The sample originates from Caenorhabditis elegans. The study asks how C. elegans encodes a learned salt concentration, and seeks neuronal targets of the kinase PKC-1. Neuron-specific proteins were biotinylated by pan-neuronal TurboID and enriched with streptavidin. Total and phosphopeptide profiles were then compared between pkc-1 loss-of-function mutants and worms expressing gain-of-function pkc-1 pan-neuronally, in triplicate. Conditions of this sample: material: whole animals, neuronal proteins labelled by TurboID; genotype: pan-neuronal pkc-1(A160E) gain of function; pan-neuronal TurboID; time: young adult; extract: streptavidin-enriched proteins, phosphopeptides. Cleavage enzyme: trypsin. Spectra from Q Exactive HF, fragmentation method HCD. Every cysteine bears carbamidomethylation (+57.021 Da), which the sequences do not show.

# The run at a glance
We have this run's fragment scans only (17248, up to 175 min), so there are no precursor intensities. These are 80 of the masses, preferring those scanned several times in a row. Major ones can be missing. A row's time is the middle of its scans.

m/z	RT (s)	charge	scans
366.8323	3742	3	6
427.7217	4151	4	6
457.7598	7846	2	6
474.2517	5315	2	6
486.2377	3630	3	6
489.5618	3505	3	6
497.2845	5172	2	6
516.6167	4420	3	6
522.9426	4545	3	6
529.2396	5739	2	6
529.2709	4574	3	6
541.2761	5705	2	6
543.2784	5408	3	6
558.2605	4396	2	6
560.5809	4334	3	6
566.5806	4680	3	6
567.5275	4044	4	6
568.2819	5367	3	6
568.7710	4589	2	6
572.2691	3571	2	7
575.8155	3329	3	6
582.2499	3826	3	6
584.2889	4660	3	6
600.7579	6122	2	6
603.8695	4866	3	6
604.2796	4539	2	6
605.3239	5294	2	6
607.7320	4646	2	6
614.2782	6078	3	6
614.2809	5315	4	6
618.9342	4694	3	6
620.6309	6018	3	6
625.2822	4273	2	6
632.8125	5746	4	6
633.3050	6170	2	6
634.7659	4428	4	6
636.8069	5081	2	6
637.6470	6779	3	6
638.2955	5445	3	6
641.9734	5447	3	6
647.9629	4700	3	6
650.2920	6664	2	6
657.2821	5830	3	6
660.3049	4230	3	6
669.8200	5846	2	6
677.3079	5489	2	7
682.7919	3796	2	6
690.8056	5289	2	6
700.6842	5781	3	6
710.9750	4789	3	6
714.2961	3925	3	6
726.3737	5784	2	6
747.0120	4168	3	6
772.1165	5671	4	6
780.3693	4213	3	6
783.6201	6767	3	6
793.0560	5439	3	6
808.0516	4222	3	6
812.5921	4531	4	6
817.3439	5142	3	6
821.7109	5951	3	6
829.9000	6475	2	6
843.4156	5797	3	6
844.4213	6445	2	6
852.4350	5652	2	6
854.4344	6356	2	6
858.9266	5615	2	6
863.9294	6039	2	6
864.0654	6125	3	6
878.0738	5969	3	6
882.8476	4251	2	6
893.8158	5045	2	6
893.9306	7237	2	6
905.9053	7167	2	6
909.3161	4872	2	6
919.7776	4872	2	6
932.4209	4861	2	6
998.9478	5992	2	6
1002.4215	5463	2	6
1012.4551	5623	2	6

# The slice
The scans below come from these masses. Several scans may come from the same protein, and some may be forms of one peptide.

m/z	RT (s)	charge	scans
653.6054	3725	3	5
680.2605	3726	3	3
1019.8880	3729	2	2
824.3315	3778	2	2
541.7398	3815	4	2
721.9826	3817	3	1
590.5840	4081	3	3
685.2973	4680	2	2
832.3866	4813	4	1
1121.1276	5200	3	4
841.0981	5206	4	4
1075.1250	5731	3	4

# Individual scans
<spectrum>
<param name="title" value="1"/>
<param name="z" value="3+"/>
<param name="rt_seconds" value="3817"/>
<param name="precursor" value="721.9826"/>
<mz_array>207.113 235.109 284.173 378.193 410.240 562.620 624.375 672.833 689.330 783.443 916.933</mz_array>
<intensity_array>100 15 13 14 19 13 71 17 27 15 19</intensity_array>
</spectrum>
Matches:
1. SFDS(+79.97)PHASEQSQIEKEHK	low
2. SFDSPHASEQS(+79.97)QIEKEHK	very low
3. SFDSPHAS(+79.97)EQSQIEKEHK	very low
The site of the modification is ambiguous.
Source protein: AO13 ankyrin (unc-44, Q17343), if the peptide is right
Peak identities (top candidate):
m/z 284.173: y2
m/z 207.113: y3^2
m/z 783.443: y6
m/z 235.109: b2
m/z 689.330: precursor-98^3

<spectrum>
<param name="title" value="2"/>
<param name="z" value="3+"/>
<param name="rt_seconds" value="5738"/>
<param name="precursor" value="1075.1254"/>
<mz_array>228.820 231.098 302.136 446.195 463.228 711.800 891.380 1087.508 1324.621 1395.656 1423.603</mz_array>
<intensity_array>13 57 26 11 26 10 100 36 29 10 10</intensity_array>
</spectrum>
Matches:
1. TEATSDENLFESDKYAPAS(+79.97)PVPSEDSSNR	high
Source protein: AO13 ankyrin (unc-44, Q17343)
Peak identities:
m/z 463.228: y4
m/z 891.380: y8
m/z 446.195: y8^2
m/z 1087.508: y10
m/z 711.800: y13^2
m/z 231.098: b2
m/z 302.136: b3
m/z 1324.621: y13-98
m/z 1395.656: y14-98

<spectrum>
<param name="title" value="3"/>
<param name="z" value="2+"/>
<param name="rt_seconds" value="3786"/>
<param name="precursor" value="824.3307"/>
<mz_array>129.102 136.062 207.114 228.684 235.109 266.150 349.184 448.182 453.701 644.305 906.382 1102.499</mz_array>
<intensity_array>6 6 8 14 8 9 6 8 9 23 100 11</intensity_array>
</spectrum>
Matches:
1. YASGS(+79.97)PVPSEEDSSR	moderate
2. YAS(+79.97)GSPVPSEEDSSR	very low
The site of the modification is ambiguous.
Source protein: AO13 ankyrin (unc-44, Q17343)
Peak identities (top candidate):
m/z 349.184: y3
m/z 906.382: y8
m/z 1102.499: y10
m/z 235.109: b2
m/z 448.182: b5-98
m/z 644.305: b7-98
m/z 207.114: a2

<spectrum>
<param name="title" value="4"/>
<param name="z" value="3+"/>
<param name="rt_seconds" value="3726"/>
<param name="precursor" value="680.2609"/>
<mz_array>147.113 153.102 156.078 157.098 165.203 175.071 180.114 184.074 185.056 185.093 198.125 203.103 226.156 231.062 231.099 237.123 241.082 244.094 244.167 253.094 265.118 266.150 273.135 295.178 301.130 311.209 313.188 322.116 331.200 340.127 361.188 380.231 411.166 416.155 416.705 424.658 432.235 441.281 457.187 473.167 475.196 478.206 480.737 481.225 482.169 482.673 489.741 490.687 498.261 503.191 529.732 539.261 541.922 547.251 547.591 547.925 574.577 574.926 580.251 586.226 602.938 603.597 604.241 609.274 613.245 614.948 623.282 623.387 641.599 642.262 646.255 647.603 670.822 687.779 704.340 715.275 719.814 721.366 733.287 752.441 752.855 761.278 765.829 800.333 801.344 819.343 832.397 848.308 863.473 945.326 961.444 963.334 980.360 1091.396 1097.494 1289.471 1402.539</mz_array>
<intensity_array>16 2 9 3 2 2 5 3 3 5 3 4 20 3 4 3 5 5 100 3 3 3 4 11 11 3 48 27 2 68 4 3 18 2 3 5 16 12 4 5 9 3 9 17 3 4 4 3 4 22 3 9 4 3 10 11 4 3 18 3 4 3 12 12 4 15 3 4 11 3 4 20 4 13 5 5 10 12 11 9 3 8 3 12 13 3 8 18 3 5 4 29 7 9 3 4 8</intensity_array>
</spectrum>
Matches:
1. SDHYTEDDQES(+79.97)LKS(+79.97)PK	very high
Source protein: AO13 ankyrin (unc-44, Q17343)
Peak identities:
m/z 147.113: y1
m/z 244.167: y2
m/z 411.166: y3
m/z 539.261: y4
m/z 819.343: y6
m/z 340.127: b3
m/z 503.191: b4
m/z 604.241: b5
m/z 733.287: b6
m/z 848.308: b7
m/z 424.658: b7^2
m/z 963.334: b8
m/z 482.169: b8^2
m/z 1091.396: b9
m/z 226.156: y2-18
m/z 313.188: y3-98
m/z 157.098: y3-98^2
m/z 441.281: y4-98
m/z 721.366: y6-98
m/z 361.188: y6-98^2
m/z 489.741: y8-98^2
m/z 547.251: y9-98^2
m/z 719.814: y12-98^2
m/z 185.056: b2-18
m/z 322.116: b3-18
m/z 586.226: b5-18
m/z 715.275: b6-18
m/z 945.326: b8-18
m/z 473.167: b8-18^2
m/z 1289.471: b11-98
m/z 1402.539: b12-98
m/z 765.829: b13-98^2
m/z 175.071: a2
m/z 475.196: a4
m/z 647.603: precursor-98^3
m/z 203.103: internal TE-28
m/z 231.062: internal DD
m/z 231.099: internal TE
m/z 237.123: internal YT-28
m/z 244.094: internal DQ
m/z 253.094: internal DH
m/z 265.118: internal YT
m/z 273.135: internal HY-28
m/z 301.130: internal HY
m/z 416.155: internal DHY

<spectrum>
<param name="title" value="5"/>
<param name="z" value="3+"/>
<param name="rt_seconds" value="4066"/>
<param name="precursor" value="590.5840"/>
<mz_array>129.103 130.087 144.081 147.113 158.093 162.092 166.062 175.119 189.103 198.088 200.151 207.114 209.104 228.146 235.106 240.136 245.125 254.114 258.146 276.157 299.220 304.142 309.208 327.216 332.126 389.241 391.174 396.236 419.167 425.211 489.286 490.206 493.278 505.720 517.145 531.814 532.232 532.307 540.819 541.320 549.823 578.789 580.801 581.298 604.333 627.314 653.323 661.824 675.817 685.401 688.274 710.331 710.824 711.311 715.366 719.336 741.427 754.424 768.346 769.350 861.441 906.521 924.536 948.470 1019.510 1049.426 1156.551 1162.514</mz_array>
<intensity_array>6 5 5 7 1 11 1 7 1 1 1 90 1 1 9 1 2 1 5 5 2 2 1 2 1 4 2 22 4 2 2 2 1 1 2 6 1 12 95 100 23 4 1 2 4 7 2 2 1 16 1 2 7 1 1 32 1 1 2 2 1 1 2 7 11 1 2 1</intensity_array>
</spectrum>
Matches:
1. SFDS(+79.97)PHASEQSQIEK	very high
Source protein: AO13 ankyrin (unc-44, Q17343)
Peak identities:
m/z 147.113: y1
m/z 276.157: y2
m/z 389.241: y3
m/z 604.333: y5
m/z 861.441: y7
m/z 948.470: y8
m/z 1019.510: y9
m/z 1156.551: y10
m/z 578.789: y10^2
m/z 627.314: y11^2
m/z 710.824: y12^2
m/z 235.106: b2
m/z 129.103: y1-18
m/z 130.087: y1-17
m/z 258.146: y2-18
m/z 715.366: y6-17
m/z 661.824: y12-98^2
m/z 719.336: y13-98^2
m/z 332.126: b3-18
m/z 207.114: a2
m/z 517.145: internal DS(+79.97)PH

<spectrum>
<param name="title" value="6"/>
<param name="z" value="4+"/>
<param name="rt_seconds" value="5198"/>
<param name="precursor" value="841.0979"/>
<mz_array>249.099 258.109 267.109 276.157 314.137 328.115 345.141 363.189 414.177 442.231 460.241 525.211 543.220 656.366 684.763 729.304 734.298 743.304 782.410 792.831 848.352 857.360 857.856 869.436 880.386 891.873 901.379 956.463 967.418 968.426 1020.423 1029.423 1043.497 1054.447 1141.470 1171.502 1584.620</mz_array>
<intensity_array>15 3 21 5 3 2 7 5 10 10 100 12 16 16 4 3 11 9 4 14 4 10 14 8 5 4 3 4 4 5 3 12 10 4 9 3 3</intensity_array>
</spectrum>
Matches:
1. EHFEPEDDHSYVVESQEYSSSGS(+79.97)PVPSEK	very high
Source protein: AO13 ankyrin (unc-44, Q17343)
Peak identities:
m/z 276.157: y2
m/z 363.189: y3
m/z 460.241: y4
m/z 656.366: y6
m/z 880.386: y8
m/z 967.418: y9
m/z 1054.447: y10
m/z 1141.470: y11
m/z 267.109: b2
m/z 414.177: b3
m/z 543.220: b4
m/z 743.304: b12^2
m/z 792.831: b13^2
m/z 857.360: b14^2
m/z 1029.423: b17^2
m/z 442.231: y4-18
m/z 782.410: y8-98
m/z 869.436: y9-98
m/z 956.463: y10-98
m/z 1043.497: y11-98
m/z 249.099: b2-18
m/z 525.211: b4-18
m/z 684.763: b11-18^2
m/z 734.298: b12-18^2
m/z 848.352: b14-18^2
m/z 891.873: b15-18^2
m/z 1020.423: b17-18^2
m/z 258.109: internal QE
m/z 314.137: internal PSE
m/z 345.141: internal ESQ
m/z 857.856: b14^2 M+1

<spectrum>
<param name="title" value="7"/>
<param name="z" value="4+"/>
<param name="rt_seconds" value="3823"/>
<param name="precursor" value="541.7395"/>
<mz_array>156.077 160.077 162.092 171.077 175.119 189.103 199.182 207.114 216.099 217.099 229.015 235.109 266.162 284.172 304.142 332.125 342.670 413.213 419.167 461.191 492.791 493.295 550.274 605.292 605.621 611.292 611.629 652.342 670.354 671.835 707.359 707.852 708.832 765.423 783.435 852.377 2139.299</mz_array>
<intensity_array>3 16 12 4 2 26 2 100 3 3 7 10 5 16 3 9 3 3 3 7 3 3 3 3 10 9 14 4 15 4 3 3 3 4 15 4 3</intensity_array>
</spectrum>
Against scan 5, the neutral mass is about 394.20 Da heavier. The peaks in common include scan 5's b2. Moved by the same mass: that scan's y2 to 670.354 (y5 here), y3 to 783.435 (y6 here).
Matches:
1. SFDS(+79.97)PHASEQSQIEKEHK	high
2. S(+79.97)FDSPHASEQSQIEKEHK	very low
The site of the modification is ambiguous.
Source protein: AO13 ankyrin (unc-44, Q17343)
Peak identities (top candidate):
m/z 284.172: y2
m/z 413.213: y3
m/z 207.114: y3^2
m/z 670.354: y5
m/z 783.435: y6
m/z 671.835: y11^2
m/z 707.359: y12^2
m/z 235.109: b2
m/z 266.162: y2-18
m/z 652.342: y5-18
m/z 765.423: y6-18
m/z 217.099: b2-18
m/z 332.125: b3-18
m/z 216.099: internal QS

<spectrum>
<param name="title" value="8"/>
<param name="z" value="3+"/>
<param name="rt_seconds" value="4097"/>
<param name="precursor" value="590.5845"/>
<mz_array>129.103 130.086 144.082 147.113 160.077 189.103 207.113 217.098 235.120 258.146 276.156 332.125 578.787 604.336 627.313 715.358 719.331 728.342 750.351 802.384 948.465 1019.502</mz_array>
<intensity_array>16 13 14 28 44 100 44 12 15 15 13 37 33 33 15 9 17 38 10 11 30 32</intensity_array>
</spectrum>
Same precursor as scan 5. A modification may sit on another residue here, which would move the fragments between the two sites. Recurring here: that scan's y1, y2, y5, y8, y9, y10^2 and y11^2.
Matches:
1. S(+79.97)FDSPHASEQSQIEK	very high
Source protein: AO13 ankyrin (unc-44, Q17343)
Peak identities:
m/z 147.113: y1
m/z 276.156: y2
m/z 604.336: y5
m/z 948.465: y8
m/z 1019.502: y9
m/z 578.787: y10^2
m/z 627.313: y11^2
m/z 728.342: y13^2
m/z 129.103: y1-18
m/z 130.086: y1-17
m/z 258.146: y2-18
m/z 715.358: y6-17
m/z 719.331: y13-18^2
m/z 217.098: b2-98
m/z 332.125: b3-98
m/z 235.120: internal PH

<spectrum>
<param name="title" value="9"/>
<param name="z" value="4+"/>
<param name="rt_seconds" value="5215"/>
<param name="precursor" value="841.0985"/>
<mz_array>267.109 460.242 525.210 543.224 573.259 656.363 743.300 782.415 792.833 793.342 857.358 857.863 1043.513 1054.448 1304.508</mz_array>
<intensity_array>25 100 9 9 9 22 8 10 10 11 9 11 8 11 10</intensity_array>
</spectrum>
The same precursor as scan 6 and at about the same time. The peaks in common include that scan's b2, b4, b12^2, b13^2, b14^2, y4, y6 and y10.
Matches:
1. EHFEPEDDHSYVVESQEYSSSGS(+79.97)PVPSEK	moderate
2. EHFEPEDDHSYVVESQEYSSS(+79.97)GSPVPSEK	very low
3. EHFEPEDDHSYVVESQEYSS(+79.97)SGSPVPSEK	very low
The site of the modification is ambiguous.
Source protein: AO13 ankyrin (unc-44, Q17343)
Peak identities (top candidate):
m/z 460.242: y4
m/z 656.363: y6
m/z 1054.448: y10
m/z 267.109: b2
m/z 543.224: b4
m/z 743.300: b12^2
m/z 792.833: b13^2
m/z 857.358: b14^2
m/z 525.210: b4-18
m/z 793.342: b13^2 M+1
m/z 857.863: b14^2 M+1

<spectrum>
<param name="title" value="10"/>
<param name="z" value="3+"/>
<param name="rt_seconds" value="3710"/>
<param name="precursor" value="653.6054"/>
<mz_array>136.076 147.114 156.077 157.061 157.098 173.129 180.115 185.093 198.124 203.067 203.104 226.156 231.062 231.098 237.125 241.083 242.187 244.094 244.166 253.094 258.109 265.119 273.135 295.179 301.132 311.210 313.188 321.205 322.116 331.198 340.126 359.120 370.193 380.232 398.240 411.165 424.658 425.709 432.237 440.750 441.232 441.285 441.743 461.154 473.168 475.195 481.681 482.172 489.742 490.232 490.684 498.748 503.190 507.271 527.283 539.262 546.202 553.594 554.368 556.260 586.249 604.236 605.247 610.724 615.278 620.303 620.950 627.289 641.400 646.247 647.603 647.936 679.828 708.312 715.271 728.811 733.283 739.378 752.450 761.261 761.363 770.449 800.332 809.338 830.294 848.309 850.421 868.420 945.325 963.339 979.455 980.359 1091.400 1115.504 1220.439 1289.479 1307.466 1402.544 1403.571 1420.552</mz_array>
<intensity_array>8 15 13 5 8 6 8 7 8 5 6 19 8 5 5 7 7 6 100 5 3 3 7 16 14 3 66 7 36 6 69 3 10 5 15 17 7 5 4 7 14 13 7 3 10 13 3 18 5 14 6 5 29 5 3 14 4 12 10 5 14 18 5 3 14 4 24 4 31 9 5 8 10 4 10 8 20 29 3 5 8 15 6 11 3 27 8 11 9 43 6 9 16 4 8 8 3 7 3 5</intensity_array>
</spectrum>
Against scan 4, the neutral mass is about 79.97 Da lighter. The peaks in common include that scan's b7^2, b8, b8^2, b9, y1, y2, y3 and y4. Shifted by that mass: that scan's y6 to 739.378.
Matches:
1. SDHYTEDDQESLKS(+79.97)PK	very high
Source protein: AO13 ankyrin (unc-44, Q17343)
Peak identities:
m/z 147.114: y1
m/z 244.166: y2
m/z 411.165: y3
m/z 539.262: y4
m/z 739.378: y6
m/z 370.193: y6^2
m/z 868.420: y7
m/z 498.748: y8^2
m/z 556.260: y9^2
m/z 728.811: y12^2
m/z 203.067: b2
m/z 340.126: b3
m/z 503.190: b4
m/z 604.236: b5
m/z 733.283: b6
m/z 848.309: b7
m/z 424.658: b7^2
m/z 963.339: b8
m/z 482.172: b8^2
m/z 1091.400: b9
m/z 546.202: b9^2
m/z 1220.439: b10
m/z 610.724: b10^2
m/z 1307.466: b11
m/z 1420.552: b12
m/z 226.156: y2-18
m/z 313.188: y3-98
m/z 157.098: y3-98^2
m/z 441.285: y4-98
m/z 554.368: y5-98
m/z 641.400: y6-98
m/z 321.205: y6-98^2
m/z 770.449: y7-98
m/z 425.709: y7-18^2
m/z 979.455: y8-17
m/z 489.742: y8-18^2
m/z 490.232: y8-17^2
m/z 507.271: y9-98^2
m/z 679.828: y12-98^2
m/z 761.363: y13-98^2
m/z 322.116: b3-18
m/z 715.271: b6-18
m/z 830.294: b7-18
m/z 945.325: b8-18
m/z 473.168: b8-18^2
m/z 1402.544: b12-18
m/z 809.338: b14-98^2
m/z 475.195: a4
m/z 620.950: precursor-98^3
m/z 647.603: precursor-18^3
m/z 647.936: precursor-17^3
m/z 203.104: internal TE-28
m/z 231.062: internal DD
m/z 231.098: internal TE
m/z 237.125: internal YT-28
m/z 242.187: internal LK
m/z 244.094: internal DQ
m/z 253.094: internal DH
m/z 258.109: internal QE
m/z 265.119: internal YT
m/z 273.135: internal HY-28
m/z 301.132: internal HY
m/z 359.120: internal DDQ
m/z 461.154: internal TEDD
m/z 136.076: imm(Y)

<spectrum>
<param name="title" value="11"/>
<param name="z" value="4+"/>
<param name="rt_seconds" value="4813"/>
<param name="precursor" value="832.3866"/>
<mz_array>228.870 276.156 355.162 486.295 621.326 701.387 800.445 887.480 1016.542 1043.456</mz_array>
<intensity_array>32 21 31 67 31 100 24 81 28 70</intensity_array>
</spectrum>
Matches:
1. FEES(+79.97)PVPSEKHHDQSSALPQESVSQPIEK	low
2. FEESPVPSEKHHDQSS(+79.97)ALPQESVSQPIEK	very low
3. FEESPVPS(+79.97)EKHHDQSSALPQESVSQPIEK	very low
4. FEESPVPSEKHHDQS(+79.97)SALPQESVSQPIEK	very low
The site of the modification is ambiguous.
Source protein: AO13 ankyrin (unc-44, Q17343)
Peak identities (top candidate):
m/z 276.156: y2
m/z 486.295: y4
m/z 701.387: y6
m/z 800.445: y7
m/z 887.480: y8
m/z 1016.542: y9
m/z 621.326: y11^2
m/z 1043.456: b18^2
m/z 355.162: internal PQE

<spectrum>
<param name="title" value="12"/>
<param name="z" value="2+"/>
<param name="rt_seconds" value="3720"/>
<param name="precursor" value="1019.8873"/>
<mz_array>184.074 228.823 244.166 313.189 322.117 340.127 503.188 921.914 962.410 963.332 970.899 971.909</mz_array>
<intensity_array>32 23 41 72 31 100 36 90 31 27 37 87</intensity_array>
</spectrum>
The same neutral mass as scan 4, in a different charge state and at about the same time. Shared peaks include scan 4's b3, b4, b8 and y2.
Matches:
1. SDHYTEDDQES(+79.97)LKS(+79.97)PK	high
Source protein: AO13 ankyrin (unc-44, Q17343)
Peak identities:
m/z 244.166: y2
m/z 340.127: b3
m/z 503.188: b4
m/z 963.332: b8
m/z 313.189: y3-98
m/z 322.117: b3-18
m/z 970.899: precursor-98^2

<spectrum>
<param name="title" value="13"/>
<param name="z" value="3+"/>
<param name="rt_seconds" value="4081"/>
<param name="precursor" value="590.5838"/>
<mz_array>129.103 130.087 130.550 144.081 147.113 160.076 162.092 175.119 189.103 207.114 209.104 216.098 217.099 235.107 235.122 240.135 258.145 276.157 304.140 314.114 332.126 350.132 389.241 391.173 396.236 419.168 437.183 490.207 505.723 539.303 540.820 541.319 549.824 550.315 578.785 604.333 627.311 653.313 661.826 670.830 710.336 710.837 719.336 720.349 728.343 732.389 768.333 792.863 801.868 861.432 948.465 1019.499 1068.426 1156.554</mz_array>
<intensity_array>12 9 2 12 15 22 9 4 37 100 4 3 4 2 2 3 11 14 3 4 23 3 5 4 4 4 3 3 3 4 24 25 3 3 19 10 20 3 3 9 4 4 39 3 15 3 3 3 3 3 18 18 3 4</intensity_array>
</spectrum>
The same precursor as scan 5 and at about the same time. Shared peaks include that scan's y3, y5, y7, y8, y9, y10, y10^2 and y11^2.
Matches:
1. SFDS(+79.97)PHASEQSQIEK	high
2. S(+79.97)FDSPHASEQSQIEK	very low
The site of the modification is ambiguous.
Source protein: AO13 ankyrin (unc-44, Q17343)
Peak identities (top candidate):
m/z 147.113: y1
m/z 276.157: y2
m/z 389.241: y3
m/z 604.333: y5
m/z 732.389: y6
m/z 861.432: y7
m/z 948.465: y8
m/z 1019.499: y9
m/z 1156.554: y10
m/z 578.785: y10^2
m/z 627.311: y11^2
m/z 768.333: y13^2
m/z 235.107: b2
m/z 350.132: b3
m/z 129.103: y1-18
m/z 130.087: y1-17
m/z 258.145: y2-18
m/z 661.826: y12-98^2
m/z 719.336: y13-98^2
m/z 792.863: y14-98^2
m/z 217.099: b2-18
m/z 332.126: b3-18
m/z 1068.426: b10-98
m/z 207.114: a2
m/z 209.104: internal HA
m/z 216.098: internal QS

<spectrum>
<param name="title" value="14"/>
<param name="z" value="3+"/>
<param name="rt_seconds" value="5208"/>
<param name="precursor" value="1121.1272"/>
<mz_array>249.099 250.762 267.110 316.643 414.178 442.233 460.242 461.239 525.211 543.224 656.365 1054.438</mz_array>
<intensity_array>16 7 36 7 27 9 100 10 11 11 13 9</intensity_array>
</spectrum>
Matches:
1. EHFEPEDDHSYVVESQEYSSSGS(+79.97)PVPSEK	very low
2. EHFEPEDDHSYVVESQEYSSS(+79.97)GSPVPSEK	very low
3. EHFEPEDDHSYVVESQEYSS(+79.97)SGSPVPSEK	very low
4. EHFEPEDDHSYVVESQEYS(+79.97)SSGSPVPSEK	very low
The site of the modification is ambiguous.
Source protein: AO13 ankyrin (unc-44, Q17343), if the peptide is right
Peak identities (top candidate):
m/z 460.242: y4
m/z 656.365: y6
m/z 1054.438: y10
m/z 267.110: b2
m/z 414.178: b3
m/z 543.224: b4
m/z 442.233: y4-18
m/z 249.099: b2-18
m/z 525.211: b4-18

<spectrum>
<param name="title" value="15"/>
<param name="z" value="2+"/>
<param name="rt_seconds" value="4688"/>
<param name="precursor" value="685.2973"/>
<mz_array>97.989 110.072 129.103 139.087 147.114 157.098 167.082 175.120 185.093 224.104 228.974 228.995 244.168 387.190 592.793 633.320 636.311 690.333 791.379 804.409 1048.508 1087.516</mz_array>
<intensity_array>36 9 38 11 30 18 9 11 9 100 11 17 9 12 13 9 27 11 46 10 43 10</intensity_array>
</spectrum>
Matches:
1. S(+79.97)PGGSITGLDEEK	moderate
2. SPGGS(+79.97)ITGLDEEK	very low
The site of the modification is ambiguous.
Source protein: AO13 ankyrin (unc-44, Q17343)
Peak identities (top candidate):
m/z 147.114: y1
m/z 633.320: y5
m/z 690.333: y6
m/z 791.379: y7
m/z 1048.508: y10
m/z 129.103: y1-18
m/z 387.190: y3-18
m/z 1087.516: y11-18
m/z 592.793: y12-18^2
m/z 167.082: b2-98
m/z 224.104: b3-98
m/z 636.311: precursor-98^2

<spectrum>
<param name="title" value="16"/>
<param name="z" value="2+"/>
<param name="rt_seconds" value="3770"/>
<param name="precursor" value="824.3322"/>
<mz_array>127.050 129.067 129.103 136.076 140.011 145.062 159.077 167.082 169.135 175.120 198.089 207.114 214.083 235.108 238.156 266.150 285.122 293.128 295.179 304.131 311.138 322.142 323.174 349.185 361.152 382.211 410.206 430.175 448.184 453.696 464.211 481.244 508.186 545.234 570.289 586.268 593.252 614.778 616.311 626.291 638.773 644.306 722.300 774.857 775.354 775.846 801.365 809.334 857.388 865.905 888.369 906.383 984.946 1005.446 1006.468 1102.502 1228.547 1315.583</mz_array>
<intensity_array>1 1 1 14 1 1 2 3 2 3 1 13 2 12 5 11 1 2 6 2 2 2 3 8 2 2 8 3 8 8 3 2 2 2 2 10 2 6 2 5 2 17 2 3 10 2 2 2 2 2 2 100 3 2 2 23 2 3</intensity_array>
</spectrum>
Matches:
1. YASGS(+79.97)PVPSEEDSSR	very high
Source protein: AO13 ankyrin (unc-44, Q17343)
Peak identities:
m/z 175.120: y1
m/z 349.185: y3
m/z 464.211: y4
m/z 593.252: y5
m/z 722.300: y6
m/z 809.334: y7
m/z 906.383: y8
m/z 453.696: y8^2
m/z 1005.446: y9
m/z 1102.502: y10
m/z 235.108: b2
m/z 322.142: b3
m/z 888.369: y8-18
m/z 586.268: y11-98^2
m/z 1228.547: y12-98
m/z 614.778: y12-98^2
m/z 1315.583: y13-98
m/z 304.131: b3-18
m/z 361.152: b4-18
m/z 448.184: b5-98
m/z 545.234: b6-98
m/z 644.306: b7-98
m/z 207.114: a2
m/z 127.050: internal SG-18
m/z 145.062: internal SG
m/z 159.077: internal AS
m/z 136.076: imm(Y)

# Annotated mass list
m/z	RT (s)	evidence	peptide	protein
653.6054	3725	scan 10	SDHYTEDDQESLKS(+79.97)PK	unc-44
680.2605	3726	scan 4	SDHYTEDDQES(+79.97)LKS(+79.97)PK	unc-44
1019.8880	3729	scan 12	SDHYTEDDQES(+79.97)LKS(+79.97)PK	unc-44
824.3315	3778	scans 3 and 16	YASGS(+79.97)PVPSEEDSSR	unc-44
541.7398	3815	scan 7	SFDS(+79.97)PHASEQSQIEKEHK (site uncertain)	unc-44
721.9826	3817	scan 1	SFDS(+79.97)PHASEQSQIEKEHK (only a guess)	unc-44, if the peptide is right
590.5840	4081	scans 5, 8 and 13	SFDS(+79.97)PHASEQSQIEK	unc-44
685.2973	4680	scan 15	S(+79.97)PGGSITGLDEEK (site uncertain)	unc-44
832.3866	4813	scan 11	FEES(+79.97)PVPSEKHHDQSSALPQESVSQPIEK (site uncertain)	unc-44
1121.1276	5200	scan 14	EHFEPEDDHSYVVESQEYSSSGS(+79.97)PVPSEK (only a guess)	unc-44, if the peptide is right
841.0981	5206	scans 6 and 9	EHFEPEDDHSYVVESQEYSSSGS(+79.97)PVPSEK	unc-44
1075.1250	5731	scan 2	TEATSDENLFESDKYAPAS(+79.97)PVPSEDSSNR	unc-44

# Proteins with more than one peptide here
- Scans 2, 3, 4, 5, 6, 7, 8, 9, 10, 11, 12, 13, 15 and 16: 8 peptides of AO13 ankyrin (unc-44, Q17343). These scans cover residues 3875-3892, 3894-3922, 3937-3952, 4020-4032, 4054-4082, 4095-4123 and 4205-4219 of its 6994 residues. Scans 1 and 14 may belong here too.